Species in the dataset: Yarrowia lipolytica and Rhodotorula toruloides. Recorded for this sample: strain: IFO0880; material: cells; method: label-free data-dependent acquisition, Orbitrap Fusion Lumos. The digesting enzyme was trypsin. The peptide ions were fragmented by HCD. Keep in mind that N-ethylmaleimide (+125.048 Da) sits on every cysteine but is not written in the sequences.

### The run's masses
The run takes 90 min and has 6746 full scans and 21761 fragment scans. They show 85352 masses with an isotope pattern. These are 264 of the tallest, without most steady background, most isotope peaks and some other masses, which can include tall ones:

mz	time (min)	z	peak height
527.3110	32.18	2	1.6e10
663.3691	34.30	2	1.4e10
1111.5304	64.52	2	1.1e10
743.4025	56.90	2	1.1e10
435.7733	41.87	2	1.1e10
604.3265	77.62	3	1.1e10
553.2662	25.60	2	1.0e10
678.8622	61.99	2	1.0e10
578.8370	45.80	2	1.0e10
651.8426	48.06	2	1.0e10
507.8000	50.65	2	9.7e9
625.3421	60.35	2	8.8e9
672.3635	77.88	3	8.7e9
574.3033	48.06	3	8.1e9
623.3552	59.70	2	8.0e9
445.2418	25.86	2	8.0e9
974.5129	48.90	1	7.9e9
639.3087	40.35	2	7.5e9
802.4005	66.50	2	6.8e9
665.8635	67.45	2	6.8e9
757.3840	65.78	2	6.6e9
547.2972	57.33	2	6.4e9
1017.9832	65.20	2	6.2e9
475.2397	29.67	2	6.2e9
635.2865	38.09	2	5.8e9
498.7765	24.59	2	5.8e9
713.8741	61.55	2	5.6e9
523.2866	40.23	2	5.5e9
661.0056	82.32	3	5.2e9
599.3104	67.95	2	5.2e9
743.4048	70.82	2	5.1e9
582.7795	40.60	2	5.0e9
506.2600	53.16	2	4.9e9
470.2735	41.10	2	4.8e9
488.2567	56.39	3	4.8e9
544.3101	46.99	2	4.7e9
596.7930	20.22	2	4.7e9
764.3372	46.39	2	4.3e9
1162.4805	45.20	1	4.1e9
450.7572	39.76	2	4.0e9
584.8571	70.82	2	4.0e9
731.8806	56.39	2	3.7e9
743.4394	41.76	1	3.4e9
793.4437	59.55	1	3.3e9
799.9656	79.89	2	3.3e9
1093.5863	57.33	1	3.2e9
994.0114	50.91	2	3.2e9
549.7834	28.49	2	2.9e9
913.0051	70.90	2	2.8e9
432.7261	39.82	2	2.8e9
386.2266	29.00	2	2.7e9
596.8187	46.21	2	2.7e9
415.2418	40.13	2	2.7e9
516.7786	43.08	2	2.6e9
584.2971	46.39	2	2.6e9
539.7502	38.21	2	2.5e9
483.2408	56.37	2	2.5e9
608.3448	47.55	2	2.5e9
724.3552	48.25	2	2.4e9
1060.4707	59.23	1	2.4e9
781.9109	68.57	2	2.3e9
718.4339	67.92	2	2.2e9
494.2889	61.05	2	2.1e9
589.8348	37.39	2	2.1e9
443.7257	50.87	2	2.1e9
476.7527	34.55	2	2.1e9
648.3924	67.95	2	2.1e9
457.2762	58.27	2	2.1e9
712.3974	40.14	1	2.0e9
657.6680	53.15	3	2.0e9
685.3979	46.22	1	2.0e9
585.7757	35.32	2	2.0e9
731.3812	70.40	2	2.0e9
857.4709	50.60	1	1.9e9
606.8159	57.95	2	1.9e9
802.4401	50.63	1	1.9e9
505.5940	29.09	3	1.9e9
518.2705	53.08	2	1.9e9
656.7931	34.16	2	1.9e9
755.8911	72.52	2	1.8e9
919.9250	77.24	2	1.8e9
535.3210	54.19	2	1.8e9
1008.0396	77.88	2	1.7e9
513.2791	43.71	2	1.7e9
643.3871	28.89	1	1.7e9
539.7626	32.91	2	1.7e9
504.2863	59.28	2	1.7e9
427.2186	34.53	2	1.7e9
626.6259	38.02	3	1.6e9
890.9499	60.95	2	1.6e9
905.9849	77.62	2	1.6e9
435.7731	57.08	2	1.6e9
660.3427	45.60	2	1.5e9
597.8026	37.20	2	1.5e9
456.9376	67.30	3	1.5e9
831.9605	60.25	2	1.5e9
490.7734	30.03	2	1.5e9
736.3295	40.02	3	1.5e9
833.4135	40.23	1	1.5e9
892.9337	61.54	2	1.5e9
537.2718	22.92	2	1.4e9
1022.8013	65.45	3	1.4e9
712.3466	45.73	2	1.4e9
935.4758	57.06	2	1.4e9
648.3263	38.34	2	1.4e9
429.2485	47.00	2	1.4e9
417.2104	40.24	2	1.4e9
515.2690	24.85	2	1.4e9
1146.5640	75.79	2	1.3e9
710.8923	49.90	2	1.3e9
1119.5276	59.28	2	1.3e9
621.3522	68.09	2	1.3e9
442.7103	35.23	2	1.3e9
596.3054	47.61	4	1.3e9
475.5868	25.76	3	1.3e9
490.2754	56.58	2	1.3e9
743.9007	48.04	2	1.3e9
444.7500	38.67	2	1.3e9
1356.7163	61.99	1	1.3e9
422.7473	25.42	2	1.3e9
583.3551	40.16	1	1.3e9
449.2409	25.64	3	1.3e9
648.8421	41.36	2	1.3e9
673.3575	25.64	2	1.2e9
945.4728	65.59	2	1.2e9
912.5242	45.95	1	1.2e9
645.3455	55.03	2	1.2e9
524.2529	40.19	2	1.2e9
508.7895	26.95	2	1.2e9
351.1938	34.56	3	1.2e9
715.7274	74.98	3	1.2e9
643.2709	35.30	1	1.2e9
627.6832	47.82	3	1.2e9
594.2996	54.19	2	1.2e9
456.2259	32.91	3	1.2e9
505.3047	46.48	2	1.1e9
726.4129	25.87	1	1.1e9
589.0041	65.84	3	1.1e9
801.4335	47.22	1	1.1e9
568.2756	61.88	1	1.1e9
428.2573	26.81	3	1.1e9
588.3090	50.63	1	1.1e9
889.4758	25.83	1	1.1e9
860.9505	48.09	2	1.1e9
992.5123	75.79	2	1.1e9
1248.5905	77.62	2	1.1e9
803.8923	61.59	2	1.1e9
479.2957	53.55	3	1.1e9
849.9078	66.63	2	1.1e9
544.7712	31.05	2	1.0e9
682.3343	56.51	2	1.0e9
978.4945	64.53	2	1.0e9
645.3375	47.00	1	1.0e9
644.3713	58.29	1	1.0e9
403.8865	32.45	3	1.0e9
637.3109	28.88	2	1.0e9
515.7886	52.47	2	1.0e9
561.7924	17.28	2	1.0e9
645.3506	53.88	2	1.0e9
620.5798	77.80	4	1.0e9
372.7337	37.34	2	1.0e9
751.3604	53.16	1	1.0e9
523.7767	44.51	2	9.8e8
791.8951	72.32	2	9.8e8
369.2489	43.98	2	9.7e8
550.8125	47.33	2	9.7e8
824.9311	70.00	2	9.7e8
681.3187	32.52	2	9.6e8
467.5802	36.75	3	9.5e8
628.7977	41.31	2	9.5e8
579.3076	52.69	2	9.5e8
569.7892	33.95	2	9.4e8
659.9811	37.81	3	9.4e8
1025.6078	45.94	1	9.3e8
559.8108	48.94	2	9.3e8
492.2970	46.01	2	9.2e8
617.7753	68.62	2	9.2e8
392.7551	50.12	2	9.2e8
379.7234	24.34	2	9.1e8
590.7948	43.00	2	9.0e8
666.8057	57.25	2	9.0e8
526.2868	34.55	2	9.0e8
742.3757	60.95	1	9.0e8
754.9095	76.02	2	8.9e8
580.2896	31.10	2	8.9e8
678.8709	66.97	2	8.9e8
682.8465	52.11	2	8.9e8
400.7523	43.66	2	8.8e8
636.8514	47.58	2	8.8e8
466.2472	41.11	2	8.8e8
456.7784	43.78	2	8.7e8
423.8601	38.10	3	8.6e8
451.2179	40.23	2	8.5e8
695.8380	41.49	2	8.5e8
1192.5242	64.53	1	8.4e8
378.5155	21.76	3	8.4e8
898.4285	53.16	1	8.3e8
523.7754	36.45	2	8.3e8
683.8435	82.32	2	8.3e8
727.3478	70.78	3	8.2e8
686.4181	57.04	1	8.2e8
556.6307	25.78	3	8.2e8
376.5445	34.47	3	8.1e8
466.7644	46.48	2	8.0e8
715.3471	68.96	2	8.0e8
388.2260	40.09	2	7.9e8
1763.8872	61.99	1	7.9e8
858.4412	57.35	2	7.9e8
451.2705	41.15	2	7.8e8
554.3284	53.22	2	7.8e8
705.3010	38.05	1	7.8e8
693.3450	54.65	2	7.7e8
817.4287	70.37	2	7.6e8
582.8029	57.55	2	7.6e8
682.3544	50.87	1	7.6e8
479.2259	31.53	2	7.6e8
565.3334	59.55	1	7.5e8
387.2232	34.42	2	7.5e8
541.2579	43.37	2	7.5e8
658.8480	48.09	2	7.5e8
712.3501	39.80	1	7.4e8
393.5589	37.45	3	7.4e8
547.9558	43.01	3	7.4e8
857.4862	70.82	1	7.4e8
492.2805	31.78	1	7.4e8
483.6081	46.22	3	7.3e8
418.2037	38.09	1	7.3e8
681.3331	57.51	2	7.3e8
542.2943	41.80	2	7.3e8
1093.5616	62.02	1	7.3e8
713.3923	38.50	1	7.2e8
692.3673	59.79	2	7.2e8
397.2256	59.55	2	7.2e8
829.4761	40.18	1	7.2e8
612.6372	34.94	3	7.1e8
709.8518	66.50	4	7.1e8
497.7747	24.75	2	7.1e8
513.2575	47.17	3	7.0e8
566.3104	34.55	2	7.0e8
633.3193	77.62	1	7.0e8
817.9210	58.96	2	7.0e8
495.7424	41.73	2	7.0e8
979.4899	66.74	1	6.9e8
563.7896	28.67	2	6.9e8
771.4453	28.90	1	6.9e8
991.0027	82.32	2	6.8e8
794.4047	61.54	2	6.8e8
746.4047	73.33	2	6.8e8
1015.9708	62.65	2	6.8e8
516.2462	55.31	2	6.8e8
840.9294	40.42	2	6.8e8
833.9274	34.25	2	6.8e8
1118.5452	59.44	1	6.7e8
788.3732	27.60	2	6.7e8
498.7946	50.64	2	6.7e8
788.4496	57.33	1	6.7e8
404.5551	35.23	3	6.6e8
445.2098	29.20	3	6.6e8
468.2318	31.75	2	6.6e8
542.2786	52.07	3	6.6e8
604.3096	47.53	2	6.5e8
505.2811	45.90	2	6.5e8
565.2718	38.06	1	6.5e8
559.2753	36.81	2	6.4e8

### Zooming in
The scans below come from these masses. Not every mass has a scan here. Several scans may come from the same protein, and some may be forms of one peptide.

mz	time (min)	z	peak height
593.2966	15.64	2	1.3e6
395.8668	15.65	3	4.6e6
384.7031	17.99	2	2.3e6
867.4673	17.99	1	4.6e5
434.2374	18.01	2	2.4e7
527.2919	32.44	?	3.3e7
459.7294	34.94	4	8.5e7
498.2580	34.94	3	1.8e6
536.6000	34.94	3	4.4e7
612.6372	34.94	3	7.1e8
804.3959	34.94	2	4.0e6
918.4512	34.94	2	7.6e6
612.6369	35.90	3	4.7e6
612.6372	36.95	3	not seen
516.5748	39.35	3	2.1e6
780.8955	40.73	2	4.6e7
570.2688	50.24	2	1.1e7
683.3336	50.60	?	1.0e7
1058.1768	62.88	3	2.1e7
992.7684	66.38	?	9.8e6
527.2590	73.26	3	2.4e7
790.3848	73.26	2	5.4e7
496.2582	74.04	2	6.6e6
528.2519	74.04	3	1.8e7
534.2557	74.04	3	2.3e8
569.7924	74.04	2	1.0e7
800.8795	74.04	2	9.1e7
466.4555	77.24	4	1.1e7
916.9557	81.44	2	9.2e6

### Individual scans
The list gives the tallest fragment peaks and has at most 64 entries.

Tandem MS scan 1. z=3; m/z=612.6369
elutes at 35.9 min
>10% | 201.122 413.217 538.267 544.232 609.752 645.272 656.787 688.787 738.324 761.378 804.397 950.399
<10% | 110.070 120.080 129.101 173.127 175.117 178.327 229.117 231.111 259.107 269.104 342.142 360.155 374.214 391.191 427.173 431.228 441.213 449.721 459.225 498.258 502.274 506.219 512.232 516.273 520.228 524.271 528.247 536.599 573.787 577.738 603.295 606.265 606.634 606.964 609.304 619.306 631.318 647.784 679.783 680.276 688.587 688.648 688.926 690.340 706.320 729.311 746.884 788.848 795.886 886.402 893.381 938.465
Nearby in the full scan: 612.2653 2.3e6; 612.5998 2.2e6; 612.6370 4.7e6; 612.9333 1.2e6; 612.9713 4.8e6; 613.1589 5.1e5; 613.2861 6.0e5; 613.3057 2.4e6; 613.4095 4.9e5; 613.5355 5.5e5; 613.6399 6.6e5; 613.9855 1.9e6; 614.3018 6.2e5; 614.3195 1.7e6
Assigned peaks:
* 175.117 = y1 +R
* 391.191 = y3 +SE
* 506.219 = y4 +D
* 619.306 = y5 +L
* 690.340 = y6 +A
* 761.378 = y7 +A
* 449.721 = y8 2+ +H
* 746.884 = y13 2+
* 498.258 = y13 3+
* 804.397 = y14 2+ +D
* 536.599 = y14 3+
* 229.117 = b2 +DI
* 938.465 = b8
* 538.267 = b9 2+ +H
* 573.787 = b10 2+ +A
* 609.304 = b11 2+ +A
* 441.213 = y8-NH3 2+
* 795.886 = y14-NH3 2+
* 201.122 = a2
* 606.634 = precursor-H2O 3+
* 606.964 = precursor-NH3 3+
* 110.070 = Imm-H
Rank 1: DIDNNRPIHAALDSER
Estimated probability: 0.99
Runners-up: none
Protein: Vacuolar protein sorting-associated protein 1 (FGENESH: predicted gene_7.143, A0A0K3CH27)

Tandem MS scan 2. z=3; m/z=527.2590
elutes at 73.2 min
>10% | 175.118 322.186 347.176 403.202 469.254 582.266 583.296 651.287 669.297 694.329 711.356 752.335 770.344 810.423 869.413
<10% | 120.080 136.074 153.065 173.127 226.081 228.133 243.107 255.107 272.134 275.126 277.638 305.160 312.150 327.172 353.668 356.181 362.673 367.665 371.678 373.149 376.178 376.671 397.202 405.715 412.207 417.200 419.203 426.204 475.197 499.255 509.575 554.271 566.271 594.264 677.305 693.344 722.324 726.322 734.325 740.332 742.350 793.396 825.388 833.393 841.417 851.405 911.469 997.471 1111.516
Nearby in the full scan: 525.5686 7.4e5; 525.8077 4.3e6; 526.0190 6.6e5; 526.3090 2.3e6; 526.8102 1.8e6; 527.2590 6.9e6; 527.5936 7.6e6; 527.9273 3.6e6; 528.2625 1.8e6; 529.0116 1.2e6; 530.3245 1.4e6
Assigned peaks:
* 175.118 = y1 +R
* 322.186 = y2 +F
* 469.254 = y3 +F
* 583.296 = y4 +N
* 711.356 = y5 +Q
* 356.181 = y5 2+
* 810.423 = y6 +V
* 405.715 = y6 2+
* 911.469 = y7 +T
* 272.134 = b2 +DR
* 419.203 = b3 +F
* 582.266 = b4 +Y
* 669.297 = b5 +S
* 770.344 = b6 +T
* 869.413 = b7 +V
* 997.471 = b8 +Q
* 1111.516 = b9 +N
* 305.160 = y2-NH3
* 566.271 = y4-NH3
* 694.329 = y5-NH3
* 793.396 = y6-NH3
* 397.202 = y6-NH3 2+
* 255.107 = b2-NH3
* 651.287 = b5-H2O
* 752.335 = b6-H2O
* 376.671 = b6-H2O 2+
* 851.405 = b7-H2O
* 426.204 = b7-H2O 2+
* 554.271 = a4
* 742.350 = a6
* 841.417 = a7
* 228.133 = int VQ
* 243.107 = int QN
* 120.080 = Imm-F
* 136.074 = Imm-Y
Rank 1: DRFYSTVQNFFR
Estimated probability: 0.99
Runners-up: none
Protein: Vacuolar protein sorting-associated protein 1 (FGENESH: predicted gene_7.143, A0A0K3CH27)

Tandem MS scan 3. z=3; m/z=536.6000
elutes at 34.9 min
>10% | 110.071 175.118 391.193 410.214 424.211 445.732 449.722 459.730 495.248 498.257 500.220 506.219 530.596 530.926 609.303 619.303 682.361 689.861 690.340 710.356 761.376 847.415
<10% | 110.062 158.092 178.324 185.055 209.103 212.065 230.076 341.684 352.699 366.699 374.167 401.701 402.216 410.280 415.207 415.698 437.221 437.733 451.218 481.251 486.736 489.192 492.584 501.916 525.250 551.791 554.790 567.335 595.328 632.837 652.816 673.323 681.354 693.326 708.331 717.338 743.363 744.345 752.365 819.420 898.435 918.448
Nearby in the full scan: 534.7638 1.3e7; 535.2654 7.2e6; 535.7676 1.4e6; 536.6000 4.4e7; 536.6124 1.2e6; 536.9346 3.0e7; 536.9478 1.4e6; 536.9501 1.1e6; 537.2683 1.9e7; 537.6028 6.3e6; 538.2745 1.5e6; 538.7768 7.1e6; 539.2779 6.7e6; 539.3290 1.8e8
Relative to scan 1, the neutral mass is about 228.11 Da lighter. Shared peaks include scan 1's y1, y3, y4, y5, y6, y7, y8 2+ and y13 3+. Moved by the same mass, divided by the ion's charge: that scan's b8 to 710.356 (b6 here), b9 2+ to 424.211 (b7 2+ here), b10 2+ to 459.730 (b8 2+ here), b11 2+ to 495.248 (b9 2+ here), y13 2+ to 632.837 (y11 2+ here).
Assigned peaks:
* 175.118 = y1 +R
* 391.193 = y3 +SE
* 506.219 = y4 +D
* 619.303 = y5 +L
* 690.340 = y6 +A
* 761.376 = y7 +A
* 898.435 = y8 +H
* 449.722 = y8 2+
* 554.790 = y10 2+ +PI
* 632.837 = y11 2+ +R
* 689.861 = y12 2+ +N
* 498.257 = y13 3+ +N
* 230.076 = b2 +DN
* 500.220 = b4 +NR
* 710.356 = b6 +PI
* 847.415 = b7 +H
* 424.211 = b7 2+
* 918.448 = b8 +A
* 459.730 = b8 2+
* 495.248 = b9 2+ +A
* 551.791 = b10 2+ +L
* 609.303 = b11 2+ +D
* 652.816 = b12 2+ +S
* 717.338 = b13 2+ +E
* 158.092 = y1-NH3
* 374.167 = y3-NH3
* 489.192 = y4-NH3
* 743.363 = y7-H2O
* 744.345 = y7-NH3
* 681.354 = y12-NH3 2+
* 212.065 = b2-H2O
* 693.326 = b6-NH3
* 415.207 = b7-H2O 2+
* 415.698 = b7-NH3 2+
* 451.218 = b8-NH3 2+
* 486.736 = b9-NH3 2+
* 708.331 = b13-H2O 2+
* 682.361 = a6
* 819.420 = a7
* 530.596 = precursor-H2O 3+
* 530.926 = precursor-NH3 3+
* 209.103 = int HA
* 110.071 = Imm-H
Rank 1: DNNRPIHAALDSER
Estimated probability: 0.99
Runners-up: none
Protein: Vacuolar protein sorting-associated protein 1 (FGENESH: predicted gene_7.143, A0A0K3CH27)

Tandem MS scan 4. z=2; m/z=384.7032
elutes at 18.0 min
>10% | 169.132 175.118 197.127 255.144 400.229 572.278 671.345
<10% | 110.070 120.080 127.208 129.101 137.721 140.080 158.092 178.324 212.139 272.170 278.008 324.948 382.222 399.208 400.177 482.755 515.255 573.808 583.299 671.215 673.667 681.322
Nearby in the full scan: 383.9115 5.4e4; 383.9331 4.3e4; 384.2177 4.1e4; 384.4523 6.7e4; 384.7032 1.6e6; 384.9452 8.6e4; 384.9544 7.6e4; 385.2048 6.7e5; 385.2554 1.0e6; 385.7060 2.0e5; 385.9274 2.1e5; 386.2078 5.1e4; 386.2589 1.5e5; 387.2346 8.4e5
Assigned peaks:
* 175.118 = y1 +R
* 272.170 = y2 +P
* 400.229 = y3 +Q
* 515.255 = y4 +D
* 572.278 = y5 +G
* 671.345 = y6 +V
* 197.127 = b2 +PV
* 158.092 = y1-NH3
* 255.144 = y2-NH3
* 169.132 = a2
Rank 1: PVGDQPR
Estimated probability: 0.99
Runners-up: none
Protein: Vacuolar protein sorting-associated protein 1 (FGENESH: predicted gene_7.143, A0A0K3CH27)

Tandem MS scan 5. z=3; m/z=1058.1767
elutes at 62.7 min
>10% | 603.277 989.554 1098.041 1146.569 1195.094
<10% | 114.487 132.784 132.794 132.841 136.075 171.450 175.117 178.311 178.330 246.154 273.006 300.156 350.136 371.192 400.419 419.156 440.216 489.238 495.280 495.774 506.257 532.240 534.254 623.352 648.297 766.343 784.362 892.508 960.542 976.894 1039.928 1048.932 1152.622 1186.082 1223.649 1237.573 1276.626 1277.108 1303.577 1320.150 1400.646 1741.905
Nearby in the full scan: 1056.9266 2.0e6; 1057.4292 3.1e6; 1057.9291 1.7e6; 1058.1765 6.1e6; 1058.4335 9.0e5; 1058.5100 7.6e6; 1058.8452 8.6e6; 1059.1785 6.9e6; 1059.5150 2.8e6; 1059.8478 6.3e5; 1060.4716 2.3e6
Assigned peaks:
* 175.117 = y1 +R
* 623.352 = y5
* 892.508 = y8 +PAT
* 989.554 = y9 +P
* 495.280 = y9 2+
* 1152.622 = y10 +Y
* 1223.649 = y11 +A
* 1741.905 = y17
* 1098.041 = y22 2+
* 1146.569 = y23 2+ +P
* 1195.094 = y24 2+ +P
* 1276.626 = y25 2+ +Y
* 1320.150 = y26 2+ +S
* 300.156 = b3 +ADL
* 371.192 = b4 +A
* 534.254 = b5 +Y
* 784.362 = b7 +SY
* 1186.082 = y24-H2O 2+
* 603.277 = b6-H2O
* 766.343 = b7-H2O
* 136.075 = Imm-Y
Rank 1: ADLAYSYPPPPSGDSSSGSLAYPPATPHLTR
Estimated probability: 0.90
Runners-up: none
Protein: BY PROTMAP: gi|472581323|gb|EMS19067.1| Set and Cytidine deaminase-like domain containing protein [Rhodosporidium toruloides NP11] gi|647399877|emb|CDR44858.1| RHTO0S10e01926g1_1 [Rhodosporidium to... (FGENESH: predicted gene_6.320, A0A0K3CG34)

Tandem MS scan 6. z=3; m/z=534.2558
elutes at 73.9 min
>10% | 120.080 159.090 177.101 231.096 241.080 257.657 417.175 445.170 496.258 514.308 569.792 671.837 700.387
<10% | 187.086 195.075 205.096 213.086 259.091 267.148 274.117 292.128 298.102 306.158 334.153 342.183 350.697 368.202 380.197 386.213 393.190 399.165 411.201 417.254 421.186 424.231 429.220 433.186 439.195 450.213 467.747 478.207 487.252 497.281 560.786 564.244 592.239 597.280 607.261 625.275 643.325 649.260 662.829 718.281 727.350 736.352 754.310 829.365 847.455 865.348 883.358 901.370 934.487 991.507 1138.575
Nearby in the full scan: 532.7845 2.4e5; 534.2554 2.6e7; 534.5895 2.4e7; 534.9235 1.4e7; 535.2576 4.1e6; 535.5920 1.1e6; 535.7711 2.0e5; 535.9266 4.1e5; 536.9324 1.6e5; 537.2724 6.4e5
Assigned peaks:
* 417.254 = y4
* 514.308 = y5 +P
* 257.657 = y5 2+
* 700.387 = y6 +W
* 350.697 = y6 2+
* 847.455 = y7 +F
* 424.231 = y7 2+
* 934.487 = y8 +S
* 467.747 = y8 2+
* 991.507 = y9 +G
* 496.258 = y9 2+
* 1138.575 = y10 +F
* 569.792 = y10 2+
* 643.325 = y11 2+ +F
* 429.220 = y11 3+
* 671.837 = y12 2+ +G
* 736.352 = y13 2+ +E
* 259.091 = b2 +EE
* 901.370 = b8
* 497.281 = y5-NH3
* 342.183 = y6-NH3 2+
* 487.252 = y9-H2O 2+
* 560.786 = y10-H2O 2+
* 662.829 = y12-H2O 2+
* 727.350 = y13-H2O 2+
* 241.080 = b2-H2O
* 298.102 = b3-H2O
* 445.170 = b4-H2O
* 592.239 = b5-H2O
* 649.260 = b6-H2O
* 883.358 = b8-H2O
* 231.096 = a2
* 177.101 = int GF-CO
* 205.096 = int GF
* 274.117 = int FGS-H2O
* 292.128 = int FGS
* 306.158 = int FW-CO
* 334.153 = int FW
* 368.202 = int PGGR
* 421.186 = int SFW
* 439.195 = int FFGS
* 478.207 = int GSFW
* 120.080 = Imm-F
* 159.090 = Imm-W
Rank 1: EEGFFGSFWPGGRK
Estimated probability: 0.99
Runners-up: none
Protein: Vacuolar protein sorting-associated protein 1 (FGENESH: predicted gene_7.143, A0A0K3CH27)

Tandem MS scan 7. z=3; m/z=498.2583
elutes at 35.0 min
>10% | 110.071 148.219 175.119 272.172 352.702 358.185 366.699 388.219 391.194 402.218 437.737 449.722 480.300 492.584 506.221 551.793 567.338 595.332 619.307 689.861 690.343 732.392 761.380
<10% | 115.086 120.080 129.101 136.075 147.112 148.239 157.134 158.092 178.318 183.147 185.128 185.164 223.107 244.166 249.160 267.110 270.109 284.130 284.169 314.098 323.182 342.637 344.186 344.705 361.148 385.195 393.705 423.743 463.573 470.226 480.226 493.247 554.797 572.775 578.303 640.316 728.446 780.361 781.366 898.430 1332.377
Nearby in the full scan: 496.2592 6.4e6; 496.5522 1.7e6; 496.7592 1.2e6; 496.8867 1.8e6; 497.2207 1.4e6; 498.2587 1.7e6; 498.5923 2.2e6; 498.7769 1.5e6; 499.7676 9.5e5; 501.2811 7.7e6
Against scan 3, the neutral mass is about 115.03 Da lighter. The two peak together, so the shorter may have broken off the longer in the ion source. Shared peaks include that scan's y3, y4, y5, y6, y7, y8 2+, y10 2+ and y12 2+. Moved by the same mass, divided by the ion's charge: that scan's b4 to 385.195 (b3 here), b6 to 595.332 (b5 here), b7 to 732.392 (b6 here), b7 2+ to 366.699 (b6 2+ here), b8 2+ to 402.218 (b7 2+ here).
Assigned peaks:
* 175.119 = y1 +R
* 391.194 = y3 +SE
* 506.221 = y4 +D
* 619.307 = y5 +L
* 690.343 = y6 +A
* 761.380 = y7 +A
* 449.722 = y8 2+ +H
* 554.797 = y10 2+ +PI
* 689.861 = y12 2+ +NR
* 385.195 = b3 +NNR
* 595.332 = b5 +PI
* 732.392 = b6 +H
* 366.699 = b6 2+
* 402.218 = b7 2+ +A
* 437.737 = b8 2+ +A
* 551.793 = b10 2+ +LD
* 158.092 = y1-NH3
* 578.303 = b5-NH3
* 358.185 = b6-NH3 2+
* 393.705 = b7-NH3 2+
* 567.338 = a5
* 492.584 = precursor-NH3 3+
* 157.134 = int AL-CO
* 185.128 = int AL
* 110.071 = Imm-H
Rank 1: NNRPIHAALDSER
Estimated probability: 0.99
Runners-up: none
Protein: Vacuolar protein sorting-associated protein 1 (FGENESH: predicted gene_7.143, A0A0K3CH27)

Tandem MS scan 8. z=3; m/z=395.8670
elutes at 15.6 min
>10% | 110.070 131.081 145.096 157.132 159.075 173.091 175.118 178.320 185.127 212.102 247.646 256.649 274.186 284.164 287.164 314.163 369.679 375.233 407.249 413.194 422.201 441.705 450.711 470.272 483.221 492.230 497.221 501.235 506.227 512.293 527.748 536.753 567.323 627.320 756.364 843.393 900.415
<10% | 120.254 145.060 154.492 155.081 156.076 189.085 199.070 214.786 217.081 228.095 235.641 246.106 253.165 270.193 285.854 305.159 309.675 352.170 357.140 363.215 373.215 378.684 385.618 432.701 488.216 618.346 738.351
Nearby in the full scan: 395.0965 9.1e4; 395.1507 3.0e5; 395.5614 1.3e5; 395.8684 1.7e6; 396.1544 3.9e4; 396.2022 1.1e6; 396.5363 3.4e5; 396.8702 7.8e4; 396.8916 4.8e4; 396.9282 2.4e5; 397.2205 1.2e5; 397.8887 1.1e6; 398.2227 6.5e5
Assigned peaks:
* 175.118 = y1 +R
* 274.186 = y2 +V
* 375.233 = y3 +T
* 512.293 = y4 +H
* 256.649 = y4 2+
* 627.320 = y5 +D
* 314.163 = y5 2+
* 756.364 = y6 +E
* 378.684 = y6 2+
* 843.393 = y7 +S
* 422.201 = y7 2+
* 900.415 = y8 +G
* 450.711 = y8 2+
* 501.235 = y9 2+ +T
* 536.753 = y10 2+ +A
* 185.127 = b2 +LA
* 247.646 = y4-H2O 2+
* 305.159 = y5-H2O 2+
* 738.351 = y6-H2O
* 369.679 = y6-H2O 2+
* 413.194 = y7-H2O 2+
* 441.705 = y8-H2O 2+
* 492.230 = y9-H2O 2+
* 527.748 = y10-H2O 2+
* 157.132 = a2
* 131.081 = int TG-CO
* 145.060 = int GS
* 145.096 = int AT-CO
* 155.081 = int AT-H2O
* 159.075 = int TG
* 173.091 = int AT
* 189.085 = int SE-CO
* 199.070 = int SE-H2O
* 217.081 = int SE
* 246.106 = int TGS
* 110.070 = Imm-H
Rank 1: LATGSEDHTVR
Estimated probability: 0.99
Runners-up: none
Protein: Elongator complex protein 2 (AAT19DRAFT_14918, A0A2T0A963)

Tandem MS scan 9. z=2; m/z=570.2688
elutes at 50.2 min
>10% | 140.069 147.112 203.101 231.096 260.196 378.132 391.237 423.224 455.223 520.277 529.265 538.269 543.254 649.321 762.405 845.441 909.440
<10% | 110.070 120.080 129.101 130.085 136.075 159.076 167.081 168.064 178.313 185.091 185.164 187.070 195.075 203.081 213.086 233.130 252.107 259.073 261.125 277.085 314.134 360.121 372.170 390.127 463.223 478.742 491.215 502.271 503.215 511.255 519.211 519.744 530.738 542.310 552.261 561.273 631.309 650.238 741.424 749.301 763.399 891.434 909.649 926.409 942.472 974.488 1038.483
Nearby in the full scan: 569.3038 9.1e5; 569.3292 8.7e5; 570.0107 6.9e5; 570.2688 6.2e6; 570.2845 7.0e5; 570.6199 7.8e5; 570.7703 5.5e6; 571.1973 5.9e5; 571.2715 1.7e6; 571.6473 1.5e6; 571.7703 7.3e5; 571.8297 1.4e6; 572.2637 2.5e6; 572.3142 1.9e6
Assigned peaks:
* 147.112 = y1 +K
* 260.196 = y2 +L
* 391.237 = y3 +M
* 520.277 = y4 +E
* 649.321 = y5 +E
* 762.405 = y6 +I
* 909.440 = y7 +M(ox)
* 455.223 = y7 2+
* 1038.483 = y8 +E
* 519.744 = y8 2+
* 231.096 = b2 +TE
* 378.132 = b3 +M(ox)
* 491.215 = b4 +I
* 749.301 = b6 +EE
* 129.101 = y1-H2O
* 130.085 = y1-NH3
* 502.271 = y4-H2O
* 631.309 = y5-H2O
* 845.441 = y7-CH4SO
* 891.434 = y7-H2O
* 423.224 = y7-CH4SO 2+
* 974.488 = y8-CH4SO
* 213.086 = b2-H2O
* 314.134 = b3-CH4SO
* 360.121 = b3-H2O
* 203.101 = a2
* 463.223 = a4
* 538.269 = precursor-CH4SO 2+
* 233.130 = int M(ox)I-CO
* 259.073 = int EM(ox)-H2O
* 261.125 = int M(ox)I
* 277.085 = int EM(ox)
* 503.215 = int IEEM
* 519.211 = int EM(ox)IE
Rank 1: TEM(ox)IEEMLK
Estimated probability: 0.99
Runners-up: none
Protein: Vacuolar protein sorting-associated protein 1 (FGENESH: predicted gene_7.143, A0A0K3CH27)

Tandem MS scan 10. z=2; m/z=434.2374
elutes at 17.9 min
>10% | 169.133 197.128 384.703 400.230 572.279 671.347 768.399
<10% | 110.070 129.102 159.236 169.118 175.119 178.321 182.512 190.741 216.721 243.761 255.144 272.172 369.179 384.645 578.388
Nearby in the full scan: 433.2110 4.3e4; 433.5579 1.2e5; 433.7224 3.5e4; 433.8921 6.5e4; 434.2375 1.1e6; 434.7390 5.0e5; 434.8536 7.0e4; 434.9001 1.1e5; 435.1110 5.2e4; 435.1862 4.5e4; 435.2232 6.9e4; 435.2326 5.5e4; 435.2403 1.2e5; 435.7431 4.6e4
Compared with scan 4, the neutral mass is about 99.07 Da heavier. The two peak together, so the shorter may have broken off the longer in the ion source. Shared peaks include scan 4's y1, y2, y3, y5 and y6.
Assigned peaks:
* 175.119 = y1 +R
* 272.172 = y2 +P
* 400.230 = y3 +Q
* 572.279 = y5 +GD
* 671.347 = y6 +V
* 768.399 = y7 +P
* 384.703 = y7 2+
* 197.128 = b2 +VP
* 255.144 = y2-NH3
* 169.133 = a2
* 369.179 = int PVGD
Rank 1: VPVGDQPR
Estimated probability: 0.99
Runners-up: none
Protein: Vacuolar protein sorting-associated protein 1 (FGENESH: predicted gene_7.143, A0A0K3CH27)

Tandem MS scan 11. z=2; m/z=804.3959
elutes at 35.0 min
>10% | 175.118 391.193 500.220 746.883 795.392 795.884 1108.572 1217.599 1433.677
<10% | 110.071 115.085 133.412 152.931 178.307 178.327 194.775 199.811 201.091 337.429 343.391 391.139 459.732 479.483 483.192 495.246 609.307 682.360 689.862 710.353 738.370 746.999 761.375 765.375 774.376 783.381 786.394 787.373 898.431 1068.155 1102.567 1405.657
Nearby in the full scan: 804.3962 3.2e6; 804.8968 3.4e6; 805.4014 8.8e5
The same neutral mass as scan 3, at another charge and at about the same time. Shared peaks include that scan's b8 2+, b9 2+, b11 2+, y1, y3, y7, y8 and y12 2+.
Assigned peaks:
* 175.118 = y1 +R
* 391.193 = y3 +SE
* 761.375 = y7
* 898.431 = y8 +H
* 1108.572 = y10 +PI
* 689.862 = y12 2+ +NR
* 746.883 = y13 2+ +N
* 500.220 = b4
* 710.353 = b6 +PI
* 459.732 = b8 2+ +HA
* 495.246 = b9 2+ +A
* 1102.567 = b10 +L
* 1217.599 = b11 +D
* 609.307 = b11 2+
* 1433.677 = b13 +SE
* 738.370 = y13-NH3 2+
* 483.192 = b4-NH3
* 682.360 = a6
* 795.392 = precursor-H2O 2+
* 795.884 = precursor-NH3 2+
* 110.071 = Imm-H
Rank 1: DNNRPIHAALDSER
Estimated probability: 0.99
Runners-up: none
Protein: Vacuolar protein sorting-associated protein 1 (FGENESH: predicted gene_7.143, A0A0K3CH27)

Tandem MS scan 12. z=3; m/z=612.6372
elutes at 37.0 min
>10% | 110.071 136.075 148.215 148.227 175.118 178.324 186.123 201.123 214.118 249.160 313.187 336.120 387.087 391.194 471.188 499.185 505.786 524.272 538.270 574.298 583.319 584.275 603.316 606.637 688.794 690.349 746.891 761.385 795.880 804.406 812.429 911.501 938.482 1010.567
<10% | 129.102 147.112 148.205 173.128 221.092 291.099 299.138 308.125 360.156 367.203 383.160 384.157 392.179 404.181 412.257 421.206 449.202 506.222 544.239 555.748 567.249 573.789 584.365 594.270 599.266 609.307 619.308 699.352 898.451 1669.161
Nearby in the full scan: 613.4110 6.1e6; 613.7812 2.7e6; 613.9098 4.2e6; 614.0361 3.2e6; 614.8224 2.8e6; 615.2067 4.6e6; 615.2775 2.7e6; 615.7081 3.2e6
The same precursor as scan 1. Recurring here: scan 1's y1, y3, y4, y5, y6, y7, y13 2+ and y14 2+.
Assigned peaks:
* 175.118 = y1 +R
* 391.194 = y3 +SE
* 506.222 = y4 +D
* 619.308 = y5 +L
* 690.349 = y6 +A
* 761.385 = y7 +A
* 898.451 = y8 +H
* 746.891 = y13 2+
* 804.406 = y14 2+ +D
* 574.298 = y15 3+ +I
* 938.482 = b8
* 538.270 = b9 2+ +H
* 573.789 = b10 2+ +A
* 609.307 = b11 2+ +A
* 795.880 = y14-NH3 2+
* 201.123 = a2
* 606.637 = precursor-H2O 3+
* 110.071 = Imm-H
Rank 1: DIDNNRPIHAALDSER
Estimated probability: 0.99
Runners-up: none
Protein: Vacuolar protein sorting-associated protein 1 (FGENESH: predicted gene_7.143, A0A0K3CH27)

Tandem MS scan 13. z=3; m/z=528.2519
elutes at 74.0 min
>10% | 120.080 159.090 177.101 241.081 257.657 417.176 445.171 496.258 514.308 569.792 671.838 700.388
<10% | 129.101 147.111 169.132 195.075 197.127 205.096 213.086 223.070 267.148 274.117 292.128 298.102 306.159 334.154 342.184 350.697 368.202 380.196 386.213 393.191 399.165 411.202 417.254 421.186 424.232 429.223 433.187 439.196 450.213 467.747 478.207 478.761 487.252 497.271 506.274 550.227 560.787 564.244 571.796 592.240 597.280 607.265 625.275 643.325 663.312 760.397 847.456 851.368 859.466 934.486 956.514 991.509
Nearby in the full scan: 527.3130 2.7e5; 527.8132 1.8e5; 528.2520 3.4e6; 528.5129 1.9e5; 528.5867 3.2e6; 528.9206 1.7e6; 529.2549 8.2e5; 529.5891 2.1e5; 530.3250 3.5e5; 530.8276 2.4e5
Assigned peaks:
* 147.111 = y1 +K
* 417.254 = y4 +GGR
* 514.308 = y5 +P
* 257.657 = y5 2+
* 700.388 = y6 +W
* 350.697 = y6 2+
* 847.456 = y7 +F
* 424.232 = y7 2+
* 934.486 = y8 +S
* 467.747 = y8 2+
* 991.509 = y9 +G
* 496.258 = y9 2+
* 569.792 = y10 2+ +F
* 643.325 = y11 2+ +F
* 429.223 = y11 3+
* 671.838 = y12 2+ +G
* 241.081 = b2 +EE(-h2o)
* 298.102 = b3 +G
* 445.171 = b4 +F
* 592.240 = b5 +F
* 129.101 = y1-H2O
* 342.184 = y6-NH3 2+
* 487.252 = y9-H2O 2+
* 560.787 = y10-H2O 2+
* 223.070 = b2-H2O
* 213.086 = a2
* 417.176 = a4
* 564.244 = a5
* 177.101 = int GF-CO
* 205.096 = int GF
* 274.117 = int FGS-H2O
* 292.128 = int FGS
* 306.159 = int FW-CO
* 334.154 = int FW
* 368.202 = int PGGR
* 421.186 = int SFW
* 439.196 = int FFGS
* 478.207 = int GSFW
* 120.080 = Imm-F
* 159.090 = Imm-W
Rank 1: EE(-h2o)GFFGSFWPGGRK
Estimated probability: 0.45
Runners-up: E(-h2o)EGFFGSFWPGGRK, 0.45
The doubt is over which residue is modified.
Protein: Vacuolar protein sorting-associated protein 1 (FGENESH: predicted gene_7.143, A0A0K3CH27)

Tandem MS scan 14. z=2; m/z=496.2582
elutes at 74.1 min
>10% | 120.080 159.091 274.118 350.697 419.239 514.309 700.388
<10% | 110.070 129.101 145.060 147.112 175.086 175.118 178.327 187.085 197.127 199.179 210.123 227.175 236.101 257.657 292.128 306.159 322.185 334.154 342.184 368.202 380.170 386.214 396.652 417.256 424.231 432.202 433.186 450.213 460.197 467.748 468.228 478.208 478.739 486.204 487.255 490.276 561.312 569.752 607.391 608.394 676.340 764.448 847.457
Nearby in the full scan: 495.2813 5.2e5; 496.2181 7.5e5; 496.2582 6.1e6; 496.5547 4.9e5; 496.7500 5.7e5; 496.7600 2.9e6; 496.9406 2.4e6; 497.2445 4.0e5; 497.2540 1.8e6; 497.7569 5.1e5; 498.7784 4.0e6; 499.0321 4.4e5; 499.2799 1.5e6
Compared with scan 6, the neutral mass is about 609.24 Da lighter. The two peak together, so the shorter may have broken off the longer in the ion source. Shared peaks include that scan's y4, y5, y5 2+, y6, y6 2+, y7, y7 2+ and y8 2+. Shifted by that mass: scan 6's b8 to 292.128 (b3 here).
Assigned peaks:
* 147.112 = y1 +K
* 417.256 = y4 +GGR
* 514.309 = y5 +P
* 257.657 = y5 2+
* 700.388 = y6 +W
* 350.697 = y6 2+
* 847.457 = y7 +F
* 424.231 = y7 2+
* 467.748 = y8 2+ +S
* 145.060 = b2 +GS
* 292.128 = b3 +F
* 478.208 = b4 +W
* 129.101 = y1-H2O
* 342.184 = y6-NH3 2+
* 274.118 = b3-H2O
* 460.197 = b4-H2O
* 450.213 = a4
* 487.255 = precursor-H2O 2+
* 306.159 = int FW-CO
* 334.154 = int FW
* 368.202 = int PGGR
* 120.080 = Imm-F
* 159.091 = Imm-W
Rank 1: GSFWPGGRK
Estimated probability: 0.99
Runners-up: none
Protein: Vacuolar protein sorting-associated protein 1 (FGENESH: predicted gene_7.143, A0A0K3CH27)

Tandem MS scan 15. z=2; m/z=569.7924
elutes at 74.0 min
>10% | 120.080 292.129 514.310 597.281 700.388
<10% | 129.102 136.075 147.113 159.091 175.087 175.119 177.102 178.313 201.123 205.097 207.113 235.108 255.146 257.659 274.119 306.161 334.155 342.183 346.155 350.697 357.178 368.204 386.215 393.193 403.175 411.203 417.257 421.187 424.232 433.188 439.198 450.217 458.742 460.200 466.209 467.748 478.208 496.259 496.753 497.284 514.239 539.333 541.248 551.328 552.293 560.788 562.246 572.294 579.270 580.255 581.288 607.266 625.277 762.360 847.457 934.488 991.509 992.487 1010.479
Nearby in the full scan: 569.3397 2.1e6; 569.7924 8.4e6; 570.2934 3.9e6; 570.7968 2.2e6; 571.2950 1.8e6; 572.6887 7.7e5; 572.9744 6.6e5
Against scan 14, this peptide measures about 147.07 Da heavier. The two peak together, so the shorter may have broken off the longer in the ion source. Shared peaks include that scan's y4, y5, y5 2+, y6, y6 2+, y7, y7 2+ and y8 2+. Shifted by that mass: that scan's b2 to 292.129 (b3 here), b3 to 439.198 (b4 here), b4 to 625.277 (b5 here).
Assigned peaks:
* 147.113 = y1 +K
* 417.257 = y4 +GGR
* 514.310 = y5 +P
* 257.659 = y5 2+
* 700.388 = y6 +W
* 350.697 = y6 2+
* 847.457 = y7 +F
* 424.232 = y7 2+
* 934.488 = y8 +S
* 467.748 = y8 2+
* 991.509 = y9 +G
* 496.259 = y9 2+
* 205.097 = b2 +FG
* 292.129 = b3 +S
* 439.198 = b4 +F
* 625.277 = b5 +W
* 129.102 = y1-H2O
* 497.284 = y5-NH3
* 342.183 = y6-NH3 2+
* 458.742 = y8-H2O 2+
* 274.119 = b3-H2O
* 421.187 = b4-H2O
* 607.266 = b5-H2O
* 177.102 = a2
* 411.203 = a4
* 597.281 = a5
* 560.788 = precursor-H2O 2+
* 207.113 = int SF-CO
* 235.108 = int SF
* 306.161 = int FW-CO
* 334.155 = int FW
* 368.204 = int PGGR
* 478.208 = int GSFW
* 120.080 = Imm-F
* 159.091 = Imm-W
Rank 1: FGSFWPGGRK
Estimated probability: 0.99
Runners-up: none
Protein: Vacuolar protein sorting-associated protein 1 (FGENESH: predicted gene_7.143, A0A0K3CH27)

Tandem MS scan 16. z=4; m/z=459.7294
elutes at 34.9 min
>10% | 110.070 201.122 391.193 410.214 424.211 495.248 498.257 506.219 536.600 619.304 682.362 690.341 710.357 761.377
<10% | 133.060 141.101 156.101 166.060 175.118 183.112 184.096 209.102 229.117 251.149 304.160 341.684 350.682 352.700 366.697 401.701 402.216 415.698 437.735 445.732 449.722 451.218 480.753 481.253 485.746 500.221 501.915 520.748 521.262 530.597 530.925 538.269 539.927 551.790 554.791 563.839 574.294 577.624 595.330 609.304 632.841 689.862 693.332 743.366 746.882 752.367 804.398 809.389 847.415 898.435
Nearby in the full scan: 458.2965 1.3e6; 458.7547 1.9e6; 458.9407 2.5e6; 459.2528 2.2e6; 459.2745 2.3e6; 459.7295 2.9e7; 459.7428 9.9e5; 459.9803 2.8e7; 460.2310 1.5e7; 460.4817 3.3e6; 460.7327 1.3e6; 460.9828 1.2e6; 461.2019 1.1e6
The same neutral mass as scan 1, in a different charge state. Recurring here: that scan's y5, y6, y7, y8 2+, y13 2+, y13 3+, y14 2+ and y14 3+.
Assigned peaks:
* 175.118 = y1 +R
* 304.160 = y2 +E
* 391.193 = y3 +S
* 506.219 = y4 +D
* 619.304 = y5 +L
* 690.341 = y6 +A
* 761.377 = y7 +A
* 898.435 = y8 +H
* 449.722 = y8 2+
* 554.791 = y10 2+ +PI
* 632.841 = y11 2+ +R
* 689.862 = y12 2+ +N
* 746.882 = y13 2+ +N
* 498.257 = y13 3+
* 804.398 = y14 2+ +D
* 536.600 = y14 3+
* 574.294 = y15 3+ +I
* 229.117 = b2 +DI
* 538.269 = b9 2+
* 609.304 = b11 2+ +AA
* 743.366 = y7-H2O
* 201.122 = a2
* 209.102 = int HA
* 251.149 = int IH
* 500.221 = int DNNR
* 110.070 = Imm-H
Rank 1: DIDNNRPIHAALDSER
Estimated probability: 0.99
Runners-up: none
Protein: Vacuolar protein sorting-associated protein 1 (FGENESH: predicted gene_7.143, A0A0K3CH27)

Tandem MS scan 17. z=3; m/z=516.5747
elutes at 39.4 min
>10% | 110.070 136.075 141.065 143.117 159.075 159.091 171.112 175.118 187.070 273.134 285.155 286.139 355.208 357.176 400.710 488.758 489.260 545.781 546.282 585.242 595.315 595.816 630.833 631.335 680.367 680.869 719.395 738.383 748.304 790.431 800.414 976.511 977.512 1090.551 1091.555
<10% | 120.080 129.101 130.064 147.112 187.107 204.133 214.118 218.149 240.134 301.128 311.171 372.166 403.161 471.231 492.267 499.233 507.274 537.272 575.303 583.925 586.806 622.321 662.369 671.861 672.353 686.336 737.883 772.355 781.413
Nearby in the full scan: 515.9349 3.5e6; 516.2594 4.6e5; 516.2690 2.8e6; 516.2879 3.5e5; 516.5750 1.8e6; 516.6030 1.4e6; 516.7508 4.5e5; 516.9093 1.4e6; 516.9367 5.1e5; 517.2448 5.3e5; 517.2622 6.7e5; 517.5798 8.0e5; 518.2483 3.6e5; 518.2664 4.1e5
Assigned peaks:
* 147.112 = y1 +K
* 204.133 = y2 +G
* 575.303 = y5 +ELE
* 800.414 = y7 +PQ
* 400.710 = y7 2+
* 585.242 = b5
* 748.304 = b6 +Y
* 129.101 = y1-H2O
* 187.107 = y2-NH3
* 686.336 = y6-NH3
* 110.070 = Imm-H
* 120.080 = Imm-F
* 136.075 = Imm-Y
Rank 1: HFGENYPQELEGK
Estimated probability: 0.80
Runners-up: none
Protein: Pyridoxal phosphate homeostasis protein (AAT19DRAFT_12408, A0A2T0AG73), if the peptide is right

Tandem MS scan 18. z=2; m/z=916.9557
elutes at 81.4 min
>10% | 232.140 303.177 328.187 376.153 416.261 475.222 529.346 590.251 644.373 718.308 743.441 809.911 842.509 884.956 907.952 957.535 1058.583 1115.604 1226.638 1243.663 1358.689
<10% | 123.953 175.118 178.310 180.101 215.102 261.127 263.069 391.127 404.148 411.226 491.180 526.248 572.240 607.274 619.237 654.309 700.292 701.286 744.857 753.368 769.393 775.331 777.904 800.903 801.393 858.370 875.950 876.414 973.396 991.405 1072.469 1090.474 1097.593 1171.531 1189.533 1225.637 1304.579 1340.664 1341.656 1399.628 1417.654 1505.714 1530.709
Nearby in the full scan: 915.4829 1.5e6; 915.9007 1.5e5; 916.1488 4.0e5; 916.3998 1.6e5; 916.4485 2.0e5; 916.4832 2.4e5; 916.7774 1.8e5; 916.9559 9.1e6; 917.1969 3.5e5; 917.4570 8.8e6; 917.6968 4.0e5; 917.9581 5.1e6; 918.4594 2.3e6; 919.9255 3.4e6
Assigned peaks:
* 175.118 = y1 +R
* 232.140 = y2 +G
* 303.177 = y3 +A
* 416.261 = y4 +L
* 529.346 = y5 +I
* 644.373 = y6 +D
* 743.441 = y7 +V
* 842.509 = y8 +V
* 957.535 = y9 +D
* 1058.583 = y10 +T
* 1115.604 = y11 +G
* 1243.663 = y12 +Q
* 1358.689 = y13 +D
* 1505.714 = y14 +M(ox)
* 753.368 = y14 2+
* 809.911 = y15 2+ +L
* 215.102 = b2 +VD
* 328.187 = b3 +L
* 475.222 = b4 +M(ox)
* 590.251 = b5 +D
* 718.308 = b6 +Q
* 775.331 = b7 +G
* 991.405 = b9 +TD
* 1090.474 = b10 +V
* 1189.533 = b11 +V
* 1304.579 = b12 +D
* 1417.654 = b13 +I
* 1097.593 = y11-H2O
* 1226.638 = y12-NH3
* 1341.656 = y13-NH3
* 744.857 = y14-NH3 2+
* 777.904 = y15-CH4SO 2+
* 800.903 = y15-H2O 2+
* 801.393 = y15-NH3 2+
* 411.226 = b4-CH4SO
* 526.248 = b5-CH4SO
* 572.240 = b5-H2O
* 654.309 = b6-CH4SO
* 700.292 = b6-H2O
* 701.286 = b6-NH3
* 858.370 = b8-H2O
* 973.396 = b9-H2O
* 1072.469 = b10-H2O
* 1171.531 = b11-H2O
* 1399.628 = b13-H2O
* 884.956 = precursor-CH4SO 2+
* 907.952 = precursor-H2O 2+
* 261.127 = int LM(ox)
* 263.069 = int M(ox)D
* 376.153 = int DLM(ox)
* 391.127 = int M(ox)DQ
* 491.180 = int DLM(ox)D
Rank 1: VDLM(ox)DQGTDVVDILAGR
Estimated probability: 0.99
Runners-up: none
Protein: Vacuolar protein sorting-associated protein 1 (FGENESH: predicted gene_7.143, A0A0K3CH27)

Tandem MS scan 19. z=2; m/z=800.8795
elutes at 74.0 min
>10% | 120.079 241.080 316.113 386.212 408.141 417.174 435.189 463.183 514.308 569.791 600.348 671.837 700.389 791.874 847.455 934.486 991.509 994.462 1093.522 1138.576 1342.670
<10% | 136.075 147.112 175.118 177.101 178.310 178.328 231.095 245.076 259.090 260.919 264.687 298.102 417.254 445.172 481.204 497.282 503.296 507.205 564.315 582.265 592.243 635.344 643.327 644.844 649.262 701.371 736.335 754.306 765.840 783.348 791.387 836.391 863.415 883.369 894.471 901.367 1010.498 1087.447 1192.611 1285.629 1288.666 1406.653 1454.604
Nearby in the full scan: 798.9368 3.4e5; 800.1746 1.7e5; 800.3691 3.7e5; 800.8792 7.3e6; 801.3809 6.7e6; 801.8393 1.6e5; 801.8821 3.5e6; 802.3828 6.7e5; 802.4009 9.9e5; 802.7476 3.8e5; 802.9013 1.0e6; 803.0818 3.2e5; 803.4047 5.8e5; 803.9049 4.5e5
The same neutral mass as scan 6, in a different charge state and at about the same time. The peaks in common include that scan's y6, y7, y8, y9, y10, y10 2+, y11 2+ and y12 2+.
Assigned peaks:
* 147.112 = y1 +K
* 417.254 = y4 +GGR
* 514.308 = y5 +P
* 700.389 = y6 +W
* 847.455 = y7 +F
* 934.486 = y8 +S
* 991.509 = y9 +G
* 1138.576 = y10 +F
* 569.791 = y10 2+
* 643.327 = y11 2+ +F
* 1342.670 = y12 +G
* 671.837 = y12 2+
* 259.090 = b2 +EE
* 316.113 = b3 +G
* 463.183 = b4 +F
* 754.306 = b7 +FGS
* 901.367 = b8 +F
* 1087.447 = b9 +W
* 497.282 = y5-NH3
* 241.080 = b2-H2O
* 298.102 = b3-H2O
* 445.172 = b4-H2O
* 592.243 = b5-H2O
* 649.262 = b6-H2O
* 883.369 = b8-H2O
* 231.095 = a2
* 435.189 = a4
* 791.874 = precursor-H2O 2+
* 481.204 = int EGFF
* 120.079 = Imm-F
Rank 1: EEGFFGSFWPGGRK
Estimated probability: 0.99
Runners-up: none
Protein: Vacuolar protein sorting-associated protein 1 (FGENESH: predicted gene_7.143, A0A0K3CH27)

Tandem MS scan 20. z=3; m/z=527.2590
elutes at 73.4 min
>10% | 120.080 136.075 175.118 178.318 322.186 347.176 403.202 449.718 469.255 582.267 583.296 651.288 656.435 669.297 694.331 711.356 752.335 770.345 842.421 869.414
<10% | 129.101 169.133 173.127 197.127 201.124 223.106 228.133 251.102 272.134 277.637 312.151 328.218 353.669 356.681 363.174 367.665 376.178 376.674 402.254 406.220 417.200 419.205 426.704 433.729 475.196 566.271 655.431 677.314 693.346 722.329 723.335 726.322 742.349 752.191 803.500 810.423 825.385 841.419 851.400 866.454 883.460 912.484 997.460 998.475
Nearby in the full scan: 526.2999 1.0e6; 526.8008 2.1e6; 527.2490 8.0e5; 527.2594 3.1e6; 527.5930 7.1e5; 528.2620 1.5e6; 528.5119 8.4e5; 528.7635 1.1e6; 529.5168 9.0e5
The same precursor as scan 2 and at about the same time. Recurring here: that scan's b7, b8, y1, y2, y3, y4, y5 and y6.
Assigned peaks:
* 175.118 = y1 +R
* 322.186 = y2 +F
* 469.255 = y3 +F
* 583.296 = y4 +N
* 711.356 = y5 +Q
* 810.423 = y6 +V
* 272.134 = b2 +DR
* 419.205 = b3 +F
* 582.267 = b4 +Y
* 669.297 = b5 +S
* 770.345 = b6 +T
* 869.414 = b7 +V
* 997.460 = b8 +Q
* 566.271 = y4-NH3
* 694.331 = y5-NH3
* 651.288 = b5-H2O
* 752.335 = b6-H2O
* 376.674 = b6-H2O 2+
* 851.400 = b7-H2O
* 742.349 = a6
* 841.419 = a7
* 173.127 = int TV-CO
* 201.124 = int TV
* 223.106 = int YS-CO
* 228.133 = int VQ
* 251.102 = int YS
* 120.080 = Imm-F
* 136.075 = Imm-Y
Rank 1: DRFYSTVQNFFR
Estimated probability: 0.99
Runners-up: none
Protein: Vacuolar protein sorting-associated protein 1 (FGENESH: predicted gene_7.143, A0A0K3CH27)

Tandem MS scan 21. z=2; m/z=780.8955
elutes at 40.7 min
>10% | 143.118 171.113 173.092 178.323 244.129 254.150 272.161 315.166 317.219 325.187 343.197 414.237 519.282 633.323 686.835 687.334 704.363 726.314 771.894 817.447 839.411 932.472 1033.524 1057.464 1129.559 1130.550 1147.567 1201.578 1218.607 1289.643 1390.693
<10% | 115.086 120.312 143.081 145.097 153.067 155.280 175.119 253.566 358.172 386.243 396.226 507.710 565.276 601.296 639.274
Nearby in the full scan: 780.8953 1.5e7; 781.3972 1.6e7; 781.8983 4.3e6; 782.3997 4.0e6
Assigned peaks:
* 317.219 = y3 +GLK
* 519.282 = y5 +SD
* 633.323 = y6 +N
* 704.363 = y7 +A
* 817.447 = y8 +L
* 932.472 = y9 +D
* 1033.524 = y10 +T
* 1147.567 = y11 +N
* 1218.607 = y12 +A
* 1289.643 = y13 +A
* 1390.693 = y14 +T
* 171.113 = b2 +AV
* 272.161 = b3 +T
* 343.197 = b4 +A
* 414.237 = b5 +A
* 1129.559 = b12
* 687.334 = y7-NH3
* 1130.550 = y11-NH3
* 565.276 = y11-H2O 2+
* 1201.578 = y12-NH3
* 601.296 = y12-NH3 2+
* 686.835 = y14-H2O 2+
* 254.150 = b3-H2O
* 325.187 = b4-H2O
* 396.226 = b5-H2O
* 143.118 = a2
* 386.243 = a5
* 771.894 = precursor-H2O 2+
* 115.086 = int AA-CO
* 143.081 = int AA
* 145.097 = int TA-CO
* 173.092 = int TA
* 244.129 = int TAA
* 358.172 = int TAAN
Rank 1: AVTAANTDLANSDGLK
Estimated probability: 0.99
Runners-up: none
Protein: Vacuolar protein sorting-associated protein 1 (FGENESH: predicted gene_7.143, A0A0K3CH27)

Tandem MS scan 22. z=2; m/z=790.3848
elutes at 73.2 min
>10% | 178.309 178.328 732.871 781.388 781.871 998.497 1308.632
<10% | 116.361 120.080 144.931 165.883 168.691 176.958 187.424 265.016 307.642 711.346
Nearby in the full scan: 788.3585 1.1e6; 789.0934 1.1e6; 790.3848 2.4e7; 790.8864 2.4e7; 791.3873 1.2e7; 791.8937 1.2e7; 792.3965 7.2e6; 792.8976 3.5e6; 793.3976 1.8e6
Assigned peaks:
* 711.346 = y5
* 998.497 = y8 +STV
* 1308.632 = y10 +FY
* 732.871 = y11 2+ +R
* 781.388 = precursor-H2O 2+
* 781.871 = precursor-NH3 2+
* 120.080 = Imm-F
Rank 1: DRFYSTVQNFFR
Estimated probability: 0.90
Runners-up: none
Protein: Vacuolar protein sorting-associated protein 1 (FGENESH: predicted gene_7.143, A0A0K3CH27)

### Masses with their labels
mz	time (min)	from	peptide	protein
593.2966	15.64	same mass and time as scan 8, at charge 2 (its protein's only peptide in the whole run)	LATGSEDHTVR	Elongator complex protein 2 (A0A2T0A963) (rests on one peptide)
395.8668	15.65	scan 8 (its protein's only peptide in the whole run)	LATGSEDHTVR	Elongator complex protein 2 (A0A2T0A963) (rests on one peptide)
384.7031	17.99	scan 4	PVGDQPR	Vacuolar protein sorting-associated protein 1 (A0A0K3CH27)
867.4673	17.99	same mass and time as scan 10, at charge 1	VPVGDQPR	Vacuolar protein sorting-associated protein 1 (A0A0K3CH27)
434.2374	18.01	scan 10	VPVGDQPR	Vacuolar protein sorting-associated protein 1 (A0A0K3CH27)
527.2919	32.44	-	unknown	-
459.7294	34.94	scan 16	DIDNNRPIHAALDSER	Vacuolar protein sorting-associated protein 1 (A0A0K3CH27)
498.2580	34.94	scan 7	NNRPIHAALDSER	Vacuolar protein sorting-associated protein 1 (A0A0K3CH27)
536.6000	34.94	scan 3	DNNRPIHAALDSER	Vacuolar protein sorting-associated protein 1 (A0A0K3CH27)
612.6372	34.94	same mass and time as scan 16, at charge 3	DIDNNRPIHAALDSER	Vacuolar protein sorting-associated protein 1 (A0A0K3CH27)
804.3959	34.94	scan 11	DNNRPIHAALDSER	Vacuolar protein sorting-associated protein 1 (A0A0K3CH27)
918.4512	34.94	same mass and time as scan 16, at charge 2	DIDNNRPIHAALDSER	Vacuolar protein sorting-associated protein 1 (A0A0K3CH27)
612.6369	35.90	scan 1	DIDNNRPIHAALDSER	Vacuolar protein sorting-associated protein 1 (A0A0K3CH27)
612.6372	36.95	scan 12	DIDNNRPIHAALDSER	Vacuolar protein sorting-associated protein 1 (A0A0K3CH27)
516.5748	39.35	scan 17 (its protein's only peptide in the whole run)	HFGENYPQELEGK (uncertain)	Pyridoxal phosphate homeostasis protein (A0A2T0AG73), if the peptide is right (rests on one peptide)
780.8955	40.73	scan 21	AVTAANTDLANSDGLK	Vacuolar protein sorting-associated protein 1 (A0A0K3CH27)
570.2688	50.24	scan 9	TEM(ox)IEEMLK	Vacuolar protein sorting-associated protein 1 (A0A0K3CH27)
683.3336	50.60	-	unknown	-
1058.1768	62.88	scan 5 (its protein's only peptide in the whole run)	ADLAYSYPPPPSGDSSSGSLAYPPATPHLTR	BY PROTMAP: gi|472581323|gb|EMS19067.1| Set and Cytidine deaminase-like domain containing protein [Rhodosporidium toruloides NP11] gi|647399877|emb|CDR44858.1| RHTO0S10e01926g1_1 [Rhodosporidium to... (A0A0K3CG34) (rests on one peptide)
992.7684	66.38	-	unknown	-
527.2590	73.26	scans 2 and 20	DRFYSTVQNFFR	Vacuolar protein sorting-associated protein 1 (A0A0K3CH27)
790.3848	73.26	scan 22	DRFYSTVQNFFR	Vacuolar protein sorting-associated protein 1 (A0A0K3CH27)
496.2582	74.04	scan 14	GSFWPGGRK	Vacuolar protein sorting-associated protein 1 (A0A0K3CH27)
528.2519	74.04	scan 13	EE(-h2o)GFFGSFWPGGRK (site uncertain)	Vacuolar protein sorting-associated protein 1 (A0A0K3CH27)
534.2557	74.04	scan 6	EEGFFGSFWPGGRK	Vacuolar protein sorting-associated protein 1 (A0A0K3CH27)
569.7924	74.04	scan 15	FGSFWPGGRK	Vacuolar protein sorting-associated protein 1 (A0A0K3CH27)
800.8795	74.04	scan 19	EEGFFGSFWPGGRK	Vacuolar protein sorting-associated protein 1 (A0A0K3CH27)
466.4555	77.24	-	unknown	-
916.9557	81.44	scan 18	VDLM(ox)DQGTDVVDILAGR	Vacuolar protein sorting-associated protein 1 (A0A0K3CH27)

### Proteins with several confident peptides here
- Scans 1, 2, 3, 4, 6, 7, 9, 10, 11, 12, 13, 14, 15, 16, 18, 19, 20, 21 and 22: 12 peptides of Vacuolar protein sorting-associated protein 1 (FGENESH: predicted gene_7.143, A0A0K3CH27). These scans cover residues 165-172, 195-210, 229-245, 263-278, 477-488, 568-581 and 664-672 of its 702 residues.